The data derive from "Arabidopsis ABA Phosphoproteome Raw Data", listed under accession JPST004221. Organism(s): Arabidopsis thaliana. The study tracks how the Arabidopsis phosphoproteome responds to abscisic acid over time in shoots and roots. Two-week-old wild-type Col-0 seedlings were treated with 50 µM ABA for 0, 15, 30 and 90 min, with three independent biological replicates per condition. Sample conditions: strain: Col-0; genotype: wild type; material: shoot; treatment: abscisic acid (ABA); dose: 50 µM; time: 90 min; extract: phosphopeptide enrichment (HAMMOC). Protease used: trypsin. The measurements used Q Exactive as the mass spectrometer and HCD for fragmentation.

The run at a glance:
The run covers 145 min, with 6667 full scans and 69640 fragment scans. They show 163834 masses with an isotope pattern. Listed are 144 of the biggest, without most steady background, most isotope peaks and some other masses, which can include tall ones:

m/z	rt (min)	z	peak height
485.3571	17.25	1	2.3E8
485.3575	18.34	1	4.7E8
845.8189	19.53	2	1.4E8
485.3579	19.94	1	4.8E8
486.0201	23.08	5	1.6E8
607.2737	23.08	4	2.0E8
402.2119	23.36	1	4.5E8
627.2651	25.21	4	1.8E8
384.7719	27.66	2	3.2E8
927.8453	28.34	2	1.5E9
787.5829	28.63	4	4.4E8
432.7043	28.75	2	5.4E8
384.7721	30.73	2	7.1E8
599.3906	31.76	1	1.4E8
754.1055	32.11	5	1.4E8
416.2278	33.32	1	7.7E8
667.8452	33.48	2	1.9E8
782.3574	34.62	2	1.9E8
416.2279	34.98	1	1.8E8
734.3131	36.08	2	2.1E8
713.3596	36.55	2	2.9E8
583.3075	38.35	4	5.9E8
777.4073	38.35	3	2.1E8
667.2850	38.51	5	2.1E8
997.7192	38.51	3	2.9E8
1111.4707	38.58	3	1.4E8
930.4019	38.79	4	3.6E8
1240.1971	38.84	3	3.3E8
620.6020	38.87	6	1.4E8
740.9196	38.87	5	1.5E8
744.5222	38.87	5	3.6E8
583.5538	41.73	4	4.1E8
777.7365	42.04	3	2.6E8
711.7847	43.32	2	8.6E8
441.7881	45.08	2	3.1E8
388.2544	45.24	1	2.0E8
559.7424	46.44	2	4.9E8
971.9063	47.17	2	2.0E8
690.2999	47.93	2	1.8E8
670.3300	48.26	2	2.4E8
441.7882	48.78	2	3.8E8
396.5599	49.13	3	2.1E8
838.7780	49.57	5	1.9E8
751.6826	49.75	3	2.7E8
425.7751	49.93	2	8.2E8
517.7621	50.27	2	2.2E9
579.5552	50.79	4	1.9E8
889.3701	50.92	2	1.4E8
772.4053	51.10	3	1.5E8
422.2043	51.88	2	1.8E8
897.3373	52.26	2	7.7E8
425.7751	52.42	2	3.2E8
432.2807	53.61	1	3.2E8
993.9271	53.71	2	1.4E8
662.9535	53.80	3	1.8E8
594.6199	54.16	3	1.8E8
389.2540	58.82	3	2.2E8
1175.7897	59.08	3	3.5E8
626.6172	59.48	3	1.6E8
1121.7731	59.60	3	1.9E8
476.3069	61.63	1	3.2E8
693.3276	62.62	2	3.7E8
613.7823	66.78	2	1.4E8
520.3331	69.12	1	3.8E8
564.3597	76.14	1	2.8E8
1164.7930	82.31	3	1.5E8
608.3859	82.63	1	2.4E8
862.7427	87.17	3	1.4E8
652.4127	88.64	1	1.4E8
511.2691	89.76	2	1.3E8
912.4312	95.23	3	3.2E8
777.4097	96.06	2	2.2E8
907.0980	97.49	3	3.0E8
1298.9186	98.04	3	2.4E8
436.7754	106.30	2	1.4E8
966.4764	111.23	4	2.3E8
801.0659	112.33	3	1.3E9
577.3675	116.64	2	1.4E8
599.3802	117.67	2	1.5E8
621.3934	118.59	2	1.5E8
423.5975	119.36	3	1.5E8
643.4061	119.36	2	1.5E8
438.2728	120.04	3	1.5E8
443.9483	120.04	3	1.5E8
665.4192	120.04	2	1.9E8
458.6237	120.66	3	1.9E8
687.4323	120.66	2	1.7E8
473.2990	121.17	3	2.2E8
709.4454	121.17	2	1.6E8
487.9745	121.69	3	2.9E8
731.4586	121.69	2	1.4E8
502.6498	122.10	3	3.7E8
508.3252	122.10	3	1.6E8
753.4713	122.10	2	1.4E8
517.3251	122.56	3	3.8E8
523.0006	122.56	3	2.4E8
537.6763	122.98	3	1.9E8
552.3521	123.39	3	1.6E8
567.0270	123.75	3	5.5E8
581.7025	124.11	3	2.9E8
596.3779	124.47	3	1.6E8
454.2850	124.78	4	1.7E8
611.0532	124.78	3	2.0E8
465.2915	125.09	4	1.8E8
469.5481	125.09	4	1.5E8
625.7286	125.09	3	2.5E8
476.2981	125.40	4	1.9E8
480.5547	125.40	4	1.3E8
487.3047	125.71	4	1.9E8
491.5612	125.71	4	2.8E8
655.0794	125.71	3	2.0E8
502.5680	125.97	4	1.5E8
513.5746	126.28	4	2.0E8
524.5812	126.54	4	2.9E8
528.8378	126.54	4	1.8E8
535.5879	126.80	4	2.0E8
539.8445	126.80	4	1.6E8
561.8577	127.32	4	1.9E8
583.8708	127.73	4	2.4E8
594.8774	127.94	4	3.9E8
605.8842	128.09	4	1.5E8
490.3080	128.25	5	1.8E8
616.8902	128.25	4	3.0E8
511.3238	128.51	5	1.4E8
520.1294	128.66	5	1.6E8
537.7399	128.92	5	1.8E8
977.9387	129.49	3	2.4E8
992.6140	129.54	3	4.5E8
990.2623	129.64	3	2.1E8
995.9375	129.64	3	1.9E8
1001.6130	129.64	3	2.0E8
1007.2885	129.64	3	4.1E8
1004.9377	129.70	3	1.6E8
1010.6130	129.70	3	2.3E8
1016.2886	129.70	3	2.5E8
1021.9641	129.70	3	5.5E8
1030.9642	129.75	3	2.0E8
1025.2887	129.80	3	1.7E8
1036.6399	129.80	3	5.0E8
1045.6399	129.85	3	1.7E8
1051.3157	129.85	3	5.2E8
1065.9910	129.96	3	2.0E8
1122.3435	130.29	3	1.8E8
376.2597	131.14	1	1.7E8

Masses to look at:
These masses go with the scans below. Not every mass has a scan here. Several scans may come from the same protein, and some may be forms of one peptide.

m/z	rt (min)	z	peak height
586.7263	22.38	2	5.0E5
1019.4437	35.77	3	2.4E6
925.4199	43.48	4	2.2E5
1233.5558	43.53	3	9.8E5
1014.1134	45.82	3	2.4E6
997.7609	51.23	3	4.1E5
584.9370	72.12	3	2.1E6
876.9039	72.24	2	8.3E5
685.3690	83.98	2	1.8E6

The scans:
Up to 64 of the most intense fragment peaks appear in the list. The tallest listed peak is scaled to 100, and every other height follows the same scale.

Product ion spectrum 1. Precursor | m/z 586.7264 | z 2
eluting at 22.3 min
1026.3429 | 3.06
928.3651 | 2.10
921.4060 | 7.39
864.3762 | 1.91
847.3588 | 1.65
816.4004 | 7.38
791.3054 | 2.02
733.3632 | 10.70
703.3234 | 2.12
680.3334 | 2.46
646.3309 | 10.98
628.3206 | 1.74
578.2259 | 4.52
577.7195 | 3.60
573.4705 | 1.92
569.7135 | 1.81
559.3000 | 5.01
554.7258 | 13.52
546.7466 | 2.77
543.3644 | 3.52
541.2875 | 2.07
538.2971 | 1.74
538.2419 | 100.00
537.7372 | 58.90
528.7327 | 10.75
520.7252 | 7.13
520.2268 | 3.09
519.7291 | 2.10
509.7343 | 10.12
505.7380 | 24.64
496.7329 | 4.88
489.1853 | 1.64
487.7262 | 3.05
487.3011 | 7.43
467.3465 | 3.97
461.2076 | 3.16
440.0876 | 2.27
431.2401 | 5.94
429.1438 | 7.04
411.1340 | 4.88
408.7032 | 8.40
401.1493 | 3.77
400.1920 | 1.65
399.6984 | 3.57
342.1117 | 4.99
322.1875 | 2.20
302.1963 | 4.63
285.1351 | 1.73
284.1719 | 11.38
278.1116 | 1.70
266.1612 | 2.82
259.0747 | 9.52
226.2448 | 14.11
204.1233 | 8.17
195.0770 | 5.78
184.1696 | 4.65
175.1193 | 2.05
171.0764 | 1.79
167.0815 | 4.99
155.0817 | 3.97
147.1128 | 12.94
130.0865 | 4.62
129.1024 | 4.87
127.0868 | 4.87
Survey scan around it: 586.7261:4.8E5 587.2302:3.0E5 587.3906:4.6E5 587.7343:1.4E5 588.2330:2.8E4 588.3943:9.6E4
Best candidate: (-17.03)-QM(+15.99)T(+79.97)SSQFHK (99%)
From: MAP3K epsilon protein kinase 1 (M3KE1, Q9LJD8) (or a close relative)
Identified fragments:
147.11,y1 +K
284.17,y2 +H
431.24,y3 +F
559.30,y4 +Q
646.33,y5 +S
733.36,y6 +S
259.07,b2 +(-17.03)-QM(+15.99)
440.09,b3 +T(+79.97)
1026.34,b8
129.10,y1-H2O
130.09,y1-NH3
266.16,y2-H2O
541.29,y4-H2O
628.32,y5-H2O
816.40,y7-H3PO4
408.70,y7-H3PO4(2+)
195.08,b2-CH4SO
342.11,b3-H3PO4
429.14,b4-H3PO4
791.31,b7-H3PO4
928.37,b8-H3PO4
537.74,precursor-H3PO4(2+)
554.73,precursor-CH4SO(2+)
577.72,precursor-H2O(2+)
578.23,precursor-H2O(2+) 13C

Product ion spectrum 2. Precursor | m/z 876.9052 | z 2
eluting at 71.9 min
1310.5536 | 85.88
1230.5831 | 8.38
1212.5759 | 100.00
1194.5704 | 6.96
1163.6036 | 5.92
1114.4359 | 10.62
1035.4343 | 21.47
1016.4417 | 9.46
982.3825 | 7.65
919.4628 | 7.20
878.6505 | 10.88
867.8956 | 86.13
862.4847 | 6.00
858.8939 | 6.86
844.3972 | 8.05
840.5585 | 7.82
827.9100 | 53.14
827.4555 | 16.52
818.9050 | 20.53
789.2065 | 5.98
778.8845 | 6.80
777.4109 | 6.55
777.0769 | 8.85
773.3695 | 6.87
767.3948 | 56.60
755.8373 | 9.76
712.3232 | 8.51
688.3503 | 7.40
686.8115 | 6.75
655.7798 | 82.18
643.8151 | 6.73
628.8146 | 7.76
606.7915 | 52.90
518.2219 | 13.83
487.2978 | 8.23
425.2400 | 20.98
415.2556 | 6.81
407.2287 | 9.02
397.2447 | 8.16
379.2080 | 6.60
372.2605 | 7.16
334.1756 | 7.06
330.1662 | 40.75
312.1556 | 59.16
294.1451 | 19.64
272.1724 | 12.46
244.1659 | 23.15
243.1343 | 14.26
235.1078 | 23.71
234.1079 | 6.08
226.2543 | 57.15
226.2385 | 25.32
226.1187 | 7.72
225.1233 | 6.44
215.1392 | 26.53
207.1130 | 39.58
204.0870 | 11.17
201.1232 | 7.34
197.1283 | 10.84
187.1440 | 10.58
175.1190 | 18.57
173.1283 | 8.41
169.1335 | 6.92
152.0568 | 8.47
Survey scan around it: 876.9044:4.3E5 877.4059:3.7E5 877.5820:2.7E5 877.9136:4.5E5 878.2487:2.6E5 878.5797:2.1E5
Best candidate: ELSIPVDQTS(+79.97)HSFGR (50%); else ELSIPVDQTSHS(+79.97)FGR (35%); else ELSIPVDQT(+79.97)SHSFGR (10%)
The peaks do not settle the modification site.
From: MAP3K epsilon protein kinase 1 (M3KE1, Q9LJD8)
Identified fragments (first sequence):
175.12,y1 +R
379.21,y3 +FG
1114.44,y9
1310.55,y11 +PV
655.78,y11(2+)
712.32,y12(2+) +I
755.84,y13(2+) +S
243.13,b2 +EL
330.17,b3 +S
773.37,y7-H3PO4
982.38,y8-NH3
1212.58,y11-H3PO4
606.79,y11-H3PO4(2+)
225.12,b2-H2O
312.16,b3-H2O
425.24,b4-H2O
215.14,a2
827.91,precursor-H3PO4(2+)
867.90,precursor-H2O(2+)
169.13,int(PV-CO)
173.13,int(LS-CO)
197.13,int(PV)
201.12,int(LS)
207.11,int(SF-CO)
235.11,int(SF)
397.24,int(SIPV)

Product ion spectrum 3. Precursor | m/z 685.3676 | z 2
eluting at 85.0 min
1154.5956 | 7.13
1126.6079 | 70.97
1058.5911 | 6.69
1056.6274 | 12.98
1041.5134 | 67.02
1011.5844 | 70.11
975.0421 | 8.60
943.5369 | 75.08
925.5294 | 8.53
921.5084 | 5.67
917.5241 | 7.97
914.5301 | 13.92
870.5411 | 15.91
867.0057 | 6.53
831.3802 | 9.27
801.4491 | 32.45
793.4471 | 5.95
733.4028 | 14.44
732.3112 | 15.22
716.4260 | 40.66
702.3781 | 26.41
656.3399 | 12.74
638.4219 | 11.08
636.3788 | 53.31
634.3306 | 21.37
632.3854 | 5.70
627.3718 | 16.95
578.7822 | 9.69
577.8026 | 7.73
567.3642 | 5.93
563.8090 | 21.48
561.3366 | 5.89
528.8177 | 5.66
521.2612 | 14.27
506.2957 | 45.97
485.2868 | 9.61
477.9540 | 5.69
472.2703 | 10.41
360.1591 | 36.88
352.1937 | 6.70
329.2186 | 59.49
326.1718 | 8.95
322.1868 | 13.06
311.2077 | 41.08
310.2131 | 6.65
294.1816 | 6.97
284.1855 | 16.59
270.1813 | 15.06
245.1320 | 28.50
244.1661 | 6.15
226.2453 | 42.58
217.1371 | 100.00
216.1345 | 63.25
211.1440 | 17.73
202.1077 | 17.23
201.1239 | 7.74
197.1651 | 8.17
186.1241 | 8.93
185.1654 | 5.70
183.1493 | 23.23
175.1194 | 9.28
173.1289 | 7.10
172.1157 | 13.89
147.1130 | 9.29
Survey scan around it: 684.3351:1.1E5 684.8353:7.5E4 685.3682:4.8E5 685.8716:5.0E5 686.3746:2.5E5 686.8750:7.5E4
Best candidate: SKLPLVGVSS(+79.97)FR (70%); else SKLPLVGVS(+79.97)SFR (30%)
The peaks do not settle the modification site.
From: MAP3K epsilon protein kinase 1 (M3KE1, Q9LJD8)
Identified fragments (first sequence):
175.12,y1 +R
322.19,y2 +F
732.31,y6
831.38,y7 +V
1041.51,y9 +PL
521.26,y9(2+)
1154.60,y10 +L
577.80,y10(2+)
216.13,b2 +SK
329.22,b3 +L
638.42,b6 +PLV
634.33,y6-H3PO4
733.40,y7-H3PO4
943.54,y9-H3PO4
472.27,y9-H3PO4(2+)
1056.63,y10-H3PO4
528.82,y10-H3PO4(2+)
311.21,b3-H2O
636.38,precursor-H3PO4(2+)
270.18,int(LVG)
310.21,int(PLV)

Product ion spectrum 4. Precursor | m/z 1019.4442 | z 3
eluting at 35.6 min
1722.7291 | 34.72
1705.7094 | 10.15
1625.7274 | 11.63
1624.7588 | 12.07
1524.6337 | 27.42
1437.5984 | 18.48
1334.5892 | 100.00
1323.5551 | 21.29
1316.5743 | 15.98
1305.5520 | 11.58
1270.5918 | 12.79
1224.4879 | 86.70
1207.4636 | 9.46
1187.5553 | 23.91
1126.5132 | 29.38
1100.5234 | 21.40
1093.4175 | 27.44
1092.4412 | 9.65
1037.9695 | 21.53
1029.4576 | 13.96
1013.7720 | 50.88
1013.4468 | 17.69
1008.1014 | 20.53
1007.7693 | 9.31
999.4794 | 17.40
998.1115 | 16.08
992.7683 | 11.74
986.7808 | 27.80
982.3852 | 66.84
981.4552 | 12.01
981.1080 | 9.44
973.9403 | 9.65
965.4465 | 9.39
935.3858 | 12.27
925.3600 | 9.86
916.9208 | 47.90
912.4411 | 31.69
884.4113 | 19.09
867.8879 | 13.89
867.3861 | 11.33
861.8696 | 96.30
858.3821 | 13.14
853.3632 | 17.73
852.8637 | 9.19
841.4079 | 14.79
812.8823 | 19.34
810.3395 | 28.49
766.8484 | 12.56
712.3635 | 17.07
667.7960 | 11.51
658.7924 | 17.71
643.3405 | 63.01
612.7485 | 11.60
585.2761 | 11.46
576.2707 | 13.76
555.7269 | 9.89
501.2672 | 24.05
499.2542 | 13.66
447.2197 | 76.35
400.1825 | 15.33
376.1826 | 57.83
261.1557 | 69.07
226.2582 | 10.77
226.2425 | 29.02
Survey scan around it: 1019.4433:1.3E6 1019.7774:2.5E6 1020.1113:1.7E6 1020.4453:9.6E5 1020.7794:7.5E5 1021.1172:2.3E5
Best candidate: VSEGKPNEASTSM(+15.99)PTSNVNQGDS(+79.97)PVADGGK (99%)
From: MAP3K epsilon protein kinase 1 (M3KE1, Q9LJD8)
Identified fragments:
261.16,y3 +GGK
376.18,y4 +D
447.22,y5 +A
643.34,y7 +PV
810.34,y8 +S(+79.97)
925.36,y9 +D
982.39,y10 +G
555.73,y11(2+) +Q
1224.49,y12 +N
612.75,y12(2+)
1323.56,y13 +V
1437.60,y14 +N
1524.63,y15 +S
1722.73,y17 +PT
861.87,y17(2+)
935.39,y18(2+) +M(+15.99)
501.27,b5
712.36,b7 +PN
841.41,b8 +E
912.44,b9 +A
999.48,b10 +S
1100.52,b11 +T
1187.56,b12 +S
1334.59,b13 +M(+15.99)
667.80,b13(2+)
766.85,b15(2+) +PT
867.39,b17(2+) +SN
916.92,b18(2+) +V
973.94,b19(2+) +N
1037.97,b20(2+) +Q
1305.55,b25(2+)
884.41,y10-H3PO4
1092.44,y11-H2O
1093.42,y11-NH3
1126.51,y12-H3PO4
1207.46,y12-NH3
1624.76,y17-H3PO4
1705.71,y17-NH3
812.88,y17-H3PO4(2+)
852.86,y17-H2O(2+)
853.36,y17-NH3(2+)
981.46,b10-H2O
585.28,b12-H2O(2+)
1270.59,b13-CH4SO
1316.57,b13-H2O
658.79,b13-H2O(2+)
858.38,b17-H2O(2+)
1029.46,b20-NH3(2+)
986.78,precursor-H3PO4(3+)
998.11,precursor-CH4SO(3+)
1013.45,precursor-H2O(3+)
1013.77,precursor-NH3(3+)
400.18,int(PTSN)
499.25,int(PTSNV)
867.89,b17(2+) 13C

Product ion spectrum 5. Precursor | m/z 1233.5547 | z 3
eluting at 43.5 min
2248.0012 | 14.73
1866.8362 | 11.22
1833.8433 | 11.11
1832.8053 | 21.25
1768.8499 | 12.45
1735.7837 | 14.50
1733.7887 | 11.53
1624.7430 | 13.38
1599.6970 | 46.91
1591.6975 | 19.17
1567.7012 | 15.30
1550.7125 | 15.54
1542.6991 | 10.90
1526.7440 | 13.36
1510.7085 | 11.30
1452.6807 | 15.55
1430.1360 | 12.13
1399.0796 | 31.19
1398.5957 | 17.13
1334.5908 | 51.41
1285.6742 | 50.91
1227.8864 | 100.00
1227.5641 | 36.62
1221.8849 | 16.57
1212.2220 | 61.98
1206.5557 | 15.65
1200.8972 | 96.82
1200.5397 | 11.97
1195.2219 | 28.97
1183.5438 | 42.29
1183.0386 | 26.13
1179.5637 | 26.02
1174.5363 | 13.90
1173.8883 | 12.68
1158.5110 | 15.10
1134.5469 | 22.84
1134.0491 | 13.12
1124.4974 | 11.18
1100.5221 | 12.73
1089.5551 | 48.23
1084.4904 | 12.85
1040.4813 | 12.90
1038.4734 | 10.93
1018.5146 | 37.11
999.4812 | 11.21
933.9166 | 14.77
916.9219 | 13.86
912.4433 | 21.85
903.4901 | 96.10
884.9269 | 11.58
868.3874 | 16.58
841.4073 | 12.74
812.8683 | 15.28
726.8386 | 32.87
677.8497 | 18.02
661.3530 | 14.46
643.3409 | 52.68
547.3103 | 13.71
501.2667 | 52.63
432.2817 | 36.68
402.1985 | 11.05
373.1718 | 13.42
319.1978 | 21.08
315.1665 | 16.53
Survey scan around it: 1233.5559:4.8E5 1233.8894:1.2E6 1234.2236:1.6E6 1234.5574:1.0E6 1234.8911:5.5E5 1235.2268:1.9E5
Against scan 4, the neutral mass is about 642.33 Da heavier. Recurring here: that scan's b5, b8, b9, b10, b11, b13 and b18(2+). Moved by the same mass: scan 4's y3 to 903.49 (y9 here), y4 to 1018.51 (y10 here), y5 to 1089.56 (y11 here), y7 to 1285.67 (y13 here), y8 to 1452.68 (y14 here).
Best candidate: VSEGKPNEASTSM(+15.99)PTSNVNQGDS(+79.97)PVADGGKNDLATK (99%)
From: MAP3K epsilon protein kinase 1 (M3KE1, Q9LJD8)
Identified fragments:
319.20,y3 +ATK
432.28,y4 +L
547.31,y5 +D
661.35,y6 +N
903.49,y9 +GGK
1018.51,y10 +D
1089.56,y11 +A
1285.67,y13 +PV
643.34,y13(2+)
1452.68,y14 +S(+79.97)
726.84,y14(2+)
1567.70,y15 +D
812.87,y16(2+) +G
1866.84,y18 +NQ
933.92,y18(2+)
1040.48,y20(2+) +NV
1183.04,y23(2+) +PTS
1599.70,y31(2+)
1200.54,y35(3+)
373.17,b4
501.27,b5 +K
841.41,b8 +PNE
912.44,b9 +A
999.48,b10 +S
1100.52,b11 +T
1334.59,b13 +SM(+15.99)
916.92,b18(2+)
1398.60,b27(2+)
677.85,y14-H3PO4(2+)
1526.74,y16-H3PO4
868.39,y17-NH3(2+)
1768.85,y18-H3PO4
884.93,y18-H3PO4(2+)
1134.05,y23-H3PO4(2+)
1174.54,y23-NH3(2+)
1550.71,y31-H3PO4(2+)
1158.51,b23-H3PO4(2+)
1200.90,precursor-H3PO4(3+)
1212.22,precursor-CH4SO(3+)
1227.56,precursor-H2O(3+)
1227.89,precursor-NH3(3+)
315.17,int(EGK)
402.20,int(SEGK)
1134.55,y23-H3PO4(2+) 13C
1183.54,y23(2+) 13C

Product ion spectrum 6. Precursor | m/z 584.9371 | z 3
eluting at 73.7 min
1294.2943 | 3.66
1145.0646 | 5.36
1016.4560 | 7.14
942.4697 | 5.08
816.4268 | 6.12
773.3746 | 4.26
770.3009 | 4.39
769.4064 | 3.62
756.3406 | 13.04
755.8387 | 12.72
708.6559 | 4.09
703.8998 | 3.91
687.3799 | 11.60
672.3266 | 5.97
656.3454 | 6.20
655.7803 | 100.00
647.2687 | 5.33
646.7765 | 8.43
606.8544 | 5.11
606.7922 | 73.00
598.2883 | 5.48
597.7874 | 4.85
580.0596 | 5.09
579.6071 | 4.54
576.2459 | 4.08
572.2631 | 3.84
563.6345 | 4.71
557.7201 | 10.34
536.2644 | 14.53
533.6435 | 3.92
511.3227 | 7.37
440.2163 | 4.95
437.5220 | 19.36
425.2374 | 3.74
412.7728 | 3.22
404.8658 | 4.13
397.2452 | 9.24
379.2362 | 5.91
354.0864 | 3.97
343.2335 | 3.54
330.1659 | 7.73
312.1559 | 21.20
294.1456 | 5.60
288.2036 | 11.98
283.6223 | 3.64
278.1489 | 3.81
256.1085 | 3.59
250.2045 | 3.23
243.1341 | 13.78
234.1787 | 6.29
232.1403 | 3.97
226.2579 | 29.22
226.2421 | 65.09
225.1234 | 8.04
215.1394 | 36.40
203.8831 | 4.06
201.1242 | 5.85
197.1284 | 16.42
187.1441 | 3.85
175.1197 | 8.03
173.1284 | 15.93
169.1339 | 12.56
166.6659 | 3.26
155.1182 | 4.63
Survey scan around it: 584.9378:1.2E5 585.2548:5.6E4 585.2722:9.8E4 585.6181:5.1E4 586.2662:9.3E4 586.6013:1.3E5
Best candidate: ELSIPVDQTSHS(+79.97)FGR (60%); else ELSIPVDQTS(+79.97)HSFGR (35%)
The peaks do not settle the modification site.
From: MAP3K epsilon protein kinase 1 (M3KE1, Q9LJD8)
Identified fragments (first sequence):
175.12,y1 +R
232.14,y2 +G
770.30,y6
557.72,y9(2+) +DQT
655.78,y11(2+) +PV
755.84,y13(2+) +SI
243.13,b2 +EL
330.17,b3 +S
672.33,y6-H3PO4
773.37,y7-H3PO4
1016.46,y9-H3PO4
606.79,y11-H3PO4(2+)
646.78,y11-H2O(2+)
647.27,y11-NH3(2+)
225.12,b2-H2O
312.16,b3-H2O
425.24,b4-H2O
215.14,a2
169.13,int(PV-CO)
173.13,int(LS-CO)
197.13,int(PV)
201.12,int(LS)
397.25,int(SIPV)
440.22,int(PVDQ)
756.34,y13(2+) 13C

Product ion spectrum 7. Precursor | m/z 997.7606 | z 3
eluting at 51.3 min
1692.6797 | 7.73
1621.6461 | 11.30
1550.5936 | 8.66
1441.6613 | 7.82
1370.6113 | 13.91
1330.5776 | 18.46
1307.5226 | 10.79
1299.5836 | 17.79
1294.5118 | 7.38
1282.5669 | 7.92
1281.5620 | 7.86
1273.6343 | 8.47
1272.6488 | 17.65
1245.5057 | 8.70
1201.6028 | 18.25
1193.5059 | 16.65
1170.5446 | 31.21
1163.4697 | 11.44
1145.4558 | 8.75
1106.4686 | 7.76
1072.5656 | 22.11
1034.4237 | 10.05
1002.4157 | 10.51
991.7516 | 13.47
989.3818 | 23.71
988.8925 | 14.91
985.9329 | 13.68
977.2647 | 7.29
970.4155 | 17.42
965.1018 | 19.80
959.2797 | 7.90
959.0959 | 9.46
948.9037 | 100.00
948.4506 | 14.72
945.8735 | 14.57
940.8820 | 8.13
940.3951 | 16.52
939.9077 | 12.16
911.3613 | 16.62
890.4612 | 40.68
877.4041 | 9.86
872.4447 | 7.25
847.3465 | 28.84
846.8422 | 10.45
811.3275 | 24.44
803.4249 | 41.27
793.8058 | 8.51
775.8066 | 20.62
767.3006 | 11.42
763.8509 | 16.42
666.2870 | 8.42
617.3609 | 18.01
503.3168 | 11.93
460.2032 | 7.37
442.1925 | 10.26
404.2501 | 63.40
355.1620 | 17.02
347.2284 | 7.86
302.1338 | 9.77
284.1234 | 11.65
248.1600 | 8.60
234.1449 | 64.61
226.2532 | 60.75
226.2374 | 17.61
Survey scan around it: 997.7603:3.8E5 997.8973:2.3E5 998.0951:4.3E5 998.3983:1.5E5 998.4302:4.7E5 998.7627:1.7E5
Best candidate: EATASSEKDDEGSQDAAES(+79.97)LSGENVGISK (80%); else EATASSEKDDEGSQDAAESLS(+79.97)GENVGISK (20%)
The peaks do not settle the modification site.
From: MAP3K epsilon protein kinase 1 (M3KE1, Q9LJD8)
Identified fragments (first sequence):
234.14,y2 +SK
347.23,y3 +I
404.25,y4 +G
503.32,y5 +V
617.36,y6 +N
803.42,y8 +GE
890.46,y9 +S
1170.54,y11 +S(+79.97)L
1299.58,y12 +E
1370.61,y13 +A
1441.66,y14 +A
302.13,b3 +EAT
460.20,b5 +AS
1034.42,b10
1163.47,b11 +E
1307.52,b13 +GS
1550.59,b15 +QD
775.81,b15(2+)
1621.65,b16 +A
811.33,b16(2+)
1692.68,b17 +A
846.84,b17(2+)
911.36,b18(2+) +E
1294.51,b25(2+)
872.44,y9-H2O
1072.57,y11-H3PO4
1201.60,y12-H3PO4
1281.56,y12-H2O
1282.57,y12-NH3
1272.65,y13-H3PO4
970.42,y19-H2O(2+)
284.12,b3-H2O
355.16,b4-H2O
442.19,b5-H2O
1145.46,b11-H2O
767.30,b15-NH3(2+)
945.87,b19-H3PO4(2+)
1002.42,b20-H3PO4(2+)
1330.58,b27-H3PO4(2+)
965.10,precursor-H3PO4(3+)
991.75,precursor-H2O(3+)

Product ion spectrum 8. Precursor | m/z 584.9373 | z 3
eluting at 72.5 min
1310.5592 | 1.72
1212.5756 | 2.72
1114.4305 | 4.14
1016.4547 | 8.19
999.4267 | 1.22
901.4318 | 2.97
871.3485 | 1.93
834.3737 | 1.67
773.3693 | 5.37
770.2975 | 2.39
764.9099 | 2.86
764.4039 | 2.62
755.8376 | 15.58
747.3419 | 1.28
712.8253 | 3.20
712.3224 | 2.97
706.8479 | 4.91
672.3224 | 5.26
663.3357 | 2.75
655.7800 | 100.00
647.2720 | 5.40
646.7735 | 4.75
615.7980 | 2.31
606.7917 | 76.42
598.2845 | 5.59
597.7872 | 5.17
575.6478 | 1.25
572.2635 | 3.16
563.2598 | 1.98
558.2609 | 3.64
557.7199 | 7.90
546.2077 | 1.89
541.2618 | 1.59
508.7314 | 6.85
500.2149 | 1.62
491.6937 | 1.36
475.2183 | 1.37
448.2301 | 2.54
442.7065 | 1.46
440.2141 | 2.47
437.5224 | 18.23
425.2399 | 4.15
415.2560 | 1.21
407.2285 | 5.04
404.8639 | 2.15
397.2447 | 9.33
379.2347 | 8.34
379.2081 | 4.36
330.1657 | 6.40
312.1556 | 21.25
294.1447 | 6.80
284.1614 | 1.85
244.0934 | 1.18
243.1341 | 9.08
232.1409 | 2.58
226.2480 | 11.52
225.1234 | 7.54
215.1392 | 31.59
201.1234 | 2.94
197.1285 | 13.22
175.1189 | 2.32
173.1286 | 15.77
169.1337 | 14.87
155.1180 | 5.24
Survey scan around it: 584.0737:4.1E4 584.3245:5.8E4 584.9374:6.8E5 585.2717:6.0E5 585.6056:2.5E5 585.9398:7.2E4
Best candidate: ELSIPVDQTSHS(+79.97)FGR (95%)
From: MAP3K epsilon protein kinase 1 (M3KE1, Q9LJD8)
Identified fragments:
175.12,y1 +R
232.14,y2 +G
379.21,y3 +F
546.21,y4 +S(+79.97)
770.30,y6 +SH
871.35,y7 +T
1114.43,y9 +DQ
557.72,y9(2+)
1310.56,y11 +PV
655.78,y11(2+)
712.32,y12(2+) +I
475.22,y12(3+)
755.84,y13(2+) +S
243.13,b2 +EL
330.17,b3 +S
448.23,y4-H3PO4
672.32,y6-H3PO4
773.37,y7-H3PO4
901.43,y8-H3PO4
491.69,y8-NH3(2+)
1016.45,y9-H3PO4
508.73,y9-H3PO4(2+)
558.26,y10-H3PO4(2+)
1212.58,y11-H3PO4
606.79,y11-H3PO4(2+)
646.77,y11-H2O(2+)
647.27,y11-NH3(2+)
663.34,y12-H3PO4(2+)
706.85,y13-H3PO4(2+)
225.12,b2-H2O
312.16,b3-H2O
425.24,b4-H2O
215.14,a2
169.13,int(PV-CO)
173.13,int(LS-CO)
197.13,int(PV)
201.12,int(LS)
244.09,int(DQ)
397.24,int(SIPV)
440.21,int(PVDQ)
541.26,int(PVDQT)
712.83,y12(2+) 13C

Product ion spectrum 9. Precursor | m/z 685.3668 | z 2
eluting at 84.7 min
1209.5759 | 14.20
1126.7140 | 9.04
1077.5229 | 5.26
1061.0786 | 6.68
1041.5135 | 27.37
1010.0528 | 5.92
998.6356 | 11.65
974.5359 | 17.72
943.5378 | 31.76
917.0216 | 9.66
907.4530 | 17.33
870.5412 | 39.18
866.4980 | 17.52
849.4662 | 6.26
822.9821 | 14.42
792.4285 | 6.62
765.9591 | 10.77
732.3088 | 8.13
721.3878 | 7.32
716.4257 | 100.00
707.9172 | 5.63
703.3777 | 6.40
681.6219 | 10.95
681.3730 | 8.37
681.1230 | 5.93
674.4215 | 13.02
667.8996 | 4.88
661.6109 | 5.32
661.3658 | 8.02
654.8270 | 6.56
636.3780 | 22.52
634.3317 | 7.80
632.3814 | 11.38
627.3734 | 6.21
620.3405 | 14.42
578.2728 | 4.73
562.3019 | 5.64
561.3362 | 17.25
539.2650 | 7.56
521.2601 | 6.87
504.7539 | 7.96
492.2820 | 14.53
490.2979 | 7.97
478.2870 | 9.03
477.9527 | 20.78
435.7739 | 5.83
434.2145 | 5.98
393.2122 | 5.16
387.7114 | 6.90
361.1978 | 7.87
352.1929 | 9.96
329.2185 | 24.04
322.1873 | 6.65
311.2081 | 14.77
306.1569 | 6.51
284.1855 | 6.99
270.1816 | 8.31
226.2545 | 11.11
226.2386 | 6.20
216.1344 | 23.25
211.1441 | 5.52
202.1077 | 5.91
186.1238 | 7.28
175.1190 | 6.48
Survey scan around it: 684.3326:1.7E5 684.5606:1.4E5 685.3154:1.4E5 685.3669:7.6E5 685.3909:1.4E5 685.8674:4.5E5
Best candidate: SKLPLVGVSS(+79.97)FR (55%); else SKLPLVGVS(+79.97)SFR (35%)
The peaks do not settle the modification site.
From: MAP3K epsilon protein kinase 1 (M3KE1, Q9LJD8)
Identified fragments (first sequence):
175.12,y1 +R
322.19,y2 +F
732.31,y6
1041.51,y9 +PLV
521.26,y9(2+)
216.13,b2 +SK
329.22,b3 +L
634.33,y6-H3PO4
943.54,y9-H3PO4
311.21,b3-H2O
636.38,precursor-H3PO4(2+)
270.18,int(LVG)

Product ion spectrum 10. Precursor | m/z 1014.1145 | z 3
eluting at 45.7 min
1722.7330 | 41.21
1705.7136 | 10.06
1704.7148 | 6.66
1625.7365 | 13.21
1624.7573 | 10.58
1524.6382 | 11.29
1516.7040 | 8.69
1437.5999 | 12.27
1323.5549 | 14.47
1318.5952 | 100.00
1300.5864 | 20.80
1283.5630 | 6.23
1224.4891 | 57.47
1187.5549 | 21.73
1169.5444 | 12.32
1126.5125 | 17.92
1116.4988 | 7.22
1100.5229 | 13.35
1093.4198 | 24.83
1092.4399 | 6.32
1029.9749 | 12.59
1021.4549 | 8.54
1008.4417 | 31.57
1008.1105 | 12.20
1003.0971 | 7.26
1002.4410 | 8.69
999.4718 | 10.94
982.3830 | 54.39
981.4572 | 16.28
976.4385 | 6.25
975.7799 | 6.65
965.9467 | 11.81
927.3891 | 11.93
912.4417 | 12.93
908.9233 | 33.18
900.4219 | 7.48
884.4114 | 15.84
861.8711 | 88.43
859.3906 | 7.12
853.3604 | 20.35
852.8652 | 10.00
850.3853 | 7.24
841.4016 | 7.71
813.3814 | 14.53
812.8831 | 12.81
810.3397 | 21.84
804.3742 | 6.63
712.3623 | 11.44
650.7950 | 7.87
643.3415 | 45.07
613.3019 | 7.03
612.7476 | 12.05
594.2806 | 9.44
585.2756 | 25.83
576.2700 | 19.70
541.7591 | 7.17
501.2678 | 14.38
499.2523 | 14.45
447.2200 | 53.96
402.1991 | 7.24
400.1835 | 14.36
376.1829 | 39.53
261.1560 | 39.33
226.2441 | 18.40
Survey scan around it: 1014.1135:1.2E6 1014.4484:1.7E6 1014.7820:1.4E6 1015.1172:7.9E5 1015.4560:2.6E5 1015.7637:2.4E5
Compared with scan 4, the neutral mass is about 15.99 Da lighter. Recurring here: that scan's y10, y12, y12(2+), y13, y14, y15, y17 and y17(2+). Shifted by that mass, divided by the ion's charge: that scan's b13 to 1318.60, b17(2+) to 859.39, b18(2+) to 908.92, b19(2+) to 965.95, b20(2+) to 1029.97.
Best candidate: VSEGKPNEASTSMPTSNVNQGDS(+79.97)PVADGGK (99%)
From: MAP3K epsilon protein kinase 1 (M3KE1, Q9LJD8)
Identified fragments:
261.16,y3 +GGK
376.18,y4 +D
447.22,y5 +A
643.34,y7 +PV
810.34,y8 +S(+79.97)
982.38,y10 +GD
1224.49,y12 +NQ
612.75,y12(2+)
1323.55,y13 +V
1437.60,y14 +N
1524.64,y15 +S
1722.73,y17 +PT
861.87,y17(2+)
927.39,y18(2+) +M
501.27,b5
712.36,b7 +PN
841.40,b8 +E
912.44,b9 +A
999.47,b10 +S
1100.52,b11 +T
1187.55,b12 +S
594.28,b12(2+)
1318.60,b13 +M
1516.70,b15 +PT
859.39,b17(2+) +SN
908.92,b18(2+) +V
965.95,b19(2+) +N
1029.97,b20(2+) +Q
884.41,y10-H3PO4
1092.44,y11-H2O
1093.42,y11-NH3
1126.51,y12-H3PO4
1624.76,y17-H3PO4
1704.71,y17-H2O
1705.71,y17-NH3
812.88,y17-H3PO4(2+)
852.87,y17-H2O(2+)
853.36,y17-NH3(2+)
541.76,b11-H2O(2+)
1169.54,b12-H2O
585.28,b12-H2O(2+)
1300.59,b13-H2O
650.80,b13-H2O(2+)
850.39,b17-H2O(2+)
1021.45,b20-NH3(2+)
981.46,precursor-H3PO4(3+)
1008.11,precursor-H2O(3+)
1008.44,precursor-NH3(3+)
400.18,int(PTSN)
402.20,int(SEGK)
499.25,int(PTSNV)
813.38,y17-H3PO4(2+) 13C

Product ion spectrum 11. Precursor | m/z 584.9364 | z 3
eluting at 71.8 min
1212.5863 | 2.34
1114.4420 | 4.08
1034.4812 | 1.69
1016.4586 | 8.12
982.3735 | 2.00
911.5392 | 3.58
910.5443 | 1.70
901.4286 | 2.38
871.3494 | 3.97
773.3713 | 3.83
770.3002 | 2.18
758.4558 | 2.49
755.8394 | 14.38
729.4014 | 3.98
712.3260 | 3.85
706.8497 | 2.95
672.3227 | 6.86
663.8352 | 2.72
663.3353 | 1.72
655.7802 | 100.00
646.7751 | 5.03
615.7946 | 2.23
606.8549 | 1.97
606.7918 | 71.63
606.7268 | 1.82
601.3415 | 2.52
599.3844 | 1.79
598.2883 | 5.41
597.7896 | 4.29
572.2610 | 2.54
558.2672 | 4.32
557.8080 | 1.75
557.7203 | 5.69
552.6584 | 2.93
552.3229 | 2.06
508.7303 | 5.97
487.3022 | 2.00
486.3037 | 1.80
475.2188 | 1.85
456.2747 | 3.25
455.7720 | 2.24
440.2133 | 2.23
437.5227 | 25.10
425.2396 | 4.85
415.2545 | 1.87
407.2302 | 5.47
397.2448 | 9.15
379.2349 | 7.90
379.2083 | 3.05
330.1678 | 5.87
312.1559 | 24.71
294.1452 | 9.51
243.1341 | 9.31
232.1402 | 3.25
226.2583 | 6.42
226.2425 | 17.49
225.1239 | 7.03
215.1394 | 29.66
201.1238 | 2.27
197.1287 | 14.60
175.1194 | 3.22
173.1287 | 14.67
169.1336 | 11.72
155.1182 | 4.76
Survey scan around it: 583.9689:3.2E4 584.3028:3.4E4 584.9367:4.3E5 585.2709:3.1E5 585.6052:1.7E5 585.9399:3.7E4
The same precursor as scan 8. The peaks in common include scan 8's y6, y7, y9, y9(2+), y11(2+), y12(2+), y12(3+) and y13(2+).
Best candidate: ELSIPVDQTSHS(+79.97)FGR (50%); else ELSIPVDQTS(+79.97)HSFGR (50%)
The peaks do not settle the modification site.
From: MAP3K epsilon protein kinase 1 (M3KE1, Q9LJD8)
Identified fragments (first sequence):
175.12,y1 +R
232.14,y2 +G
379.21,y3 +F
770.30,y6 +SHS(+79.97)
871.35,y7 +T
1114.44,y9 +DQ
557.72,y9(2+)
655.78,y11(2+) +PV
712.33,y12(2+) +I
475.22,y12(3+)
755.84,y13(2+) +S
243.13,b2 +EL
330.17,b3 +S
672.32,y6-H3PO4
773.37,y7-H3PO4
901.43,y8-H3PO4
982.37,y8-NH3
1016.46,y9-H3PO4
508.73,y9-H3PO4(2+)
558.27,y10-H3PO4(2+)
1212.59,y11-H3PO4
606.79,y11-H3PO4(2+)
646.78,y11-H2O(2+)
663.34,y12-H3PO4(2+)
706.85,y13-H3PO4(2+)
225.12,b2-H2O
312.16,b3-H2O
425.24,b4-H2O
215.14,a2
169.13,int(PV-CO)
173.13,int(LS-CO)
197.13,int(PV)
201.12,int(LS)
397.24,int(SIPV)
440.21,int(PVDQ)
663.84,y12-H3PO4(2+) 13C

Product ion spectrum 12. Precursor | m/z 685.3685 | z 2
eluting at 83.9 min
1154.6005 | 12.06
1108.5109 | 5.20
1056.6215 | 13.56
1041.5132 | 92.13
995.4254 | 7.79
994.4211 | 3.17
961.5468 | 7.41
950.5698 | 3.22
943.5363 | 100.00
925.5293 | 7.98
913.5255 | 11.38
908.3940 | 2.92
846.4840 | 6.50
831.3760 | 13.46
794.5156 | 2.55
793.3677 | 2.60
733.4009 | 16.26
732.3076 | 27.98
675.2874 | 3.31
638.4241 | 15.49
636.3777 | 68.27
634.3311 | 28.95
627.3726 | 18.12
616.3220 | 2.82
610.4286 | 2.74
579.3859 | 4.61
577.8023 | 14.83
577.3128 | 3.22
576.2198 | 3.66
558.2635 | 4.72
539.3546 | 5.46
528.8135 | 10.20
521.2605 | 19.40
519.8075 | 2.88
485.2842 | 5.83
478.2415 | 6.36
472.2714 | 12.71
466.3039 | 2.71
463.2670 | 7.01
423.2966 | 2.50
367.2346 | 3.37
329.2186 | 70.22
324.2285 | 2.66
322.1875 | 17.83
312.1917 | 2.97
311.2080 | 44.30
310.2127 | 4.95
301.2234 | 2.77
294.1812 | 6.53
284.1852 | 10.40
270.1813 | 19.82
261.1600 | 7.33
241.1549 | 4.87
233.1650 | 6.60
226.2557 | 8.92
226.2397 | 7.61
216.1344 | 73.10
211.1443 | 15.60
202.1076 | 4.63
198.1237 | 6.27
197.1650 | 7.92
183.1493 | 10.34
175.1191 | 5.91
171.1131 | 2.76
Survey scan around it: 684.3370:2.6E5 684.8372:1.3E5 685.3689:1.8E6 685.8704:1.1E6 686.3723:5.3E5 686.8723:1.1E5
Best candidate: SKLPLVGVSS(+79.97)FR (70%); else SKLPLVGVS(+79.97)SFR (25%)
The peaks do not settle the modification site.
From: MAP3K epsilon protein kinase 1 (M3KE1, Q9LJD8)
Identified fragments (first sequence):
175.12,y1 +R
322.19,y2 +F
576.22,y4 +SS(+79.97)
675.29,y5 +V
732.31,y6 +G
831.38,y7 +V
1041.51,y9 +PL
521.26,y9(2+)
1154.60,y10 +L
577.80,y10(2+)
216.13,b2 +SK
329.22,b3 +L
539.35,b5 +PL
638.42,b6 +V
794.52,b8 +GV
478.24,y4-H3PO4
577.31,y5-H3PO4
634.33,y6-H3PO4
733.40,y7-H3PO4
846.48,y8-H3PO4
943.54,y9-H3PO4
472.27,y9-H3PO4(2+)
1056.62,y10-H3PO4
528.81,y10-H3PO4(2+)
198.12,b2-H2O
311.21,b3-H2O
312.19,b3-NH3
950.57,b10-H3PO4
301.22,a3
610.43,a6
636.38,precursor-H3PO4(2+)
183.15,int(LP-CO)
211.14,int(LP)
270.18,int(LVG)
310.21,int(PLV)
324.23,int(LPL)
367.23,int(PLVG)
423.30,int(LPLV)
466.30,int(PLVGV)

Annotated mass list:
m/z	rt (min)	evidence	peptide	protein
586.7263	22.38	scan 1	(-17.03)-QM(+15.99)T(+79.97)SSQFHK	M3KE1 (or a close relative)
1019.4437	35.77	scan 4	VSEGKPNEASTSM(+15.99)PTSNVNQGDS(+79.97)PVADGGK	M3KE1
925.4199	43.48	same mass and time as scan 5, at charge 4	VSEGKPNEASTSM(+15.99)PTSNVNQGDS(+79.97)PVADGGKNDLATK	M3KE1
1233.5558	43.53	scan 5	VSEGKPNEASTSM(+15.99)PTSNVNQGDS(+79.97)PVADGGKNDLATK	M3KE1
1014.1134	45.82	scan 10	VSEGKPNEASTSMPTSNVNQGDS(+79.97)PVADGGK	M3KE1
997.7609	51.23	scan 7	EATASSEKDDEGSQDAAES(+79.97)LSGENVGISK (site uncertain)	M3KE1
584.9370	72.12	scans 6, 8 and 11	ELSIPVDQTSHS(+79.97)FGR	M3KE1
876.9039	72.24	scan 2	ELSIPVDQTS(+79.97)HSFGR (site uncertain)	M3KE1
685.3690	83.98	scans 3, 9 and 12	SKLPLVGVSS(+79.97)FR (site uncertain)	M3KE1

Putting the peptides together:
- Scans 1, 2, 3, 4, 5, 6, 7, 8, 9, 10, 11 and 12: 6 peptides of MAP3K epsilon protein kinase 1 (M3KE1, Q9LJD8). These scans cover residues 4-12, 296-324, 329-340, 423-437 and 481-516 of its 1368 residues. 1 of the peptides could also come from a close relative.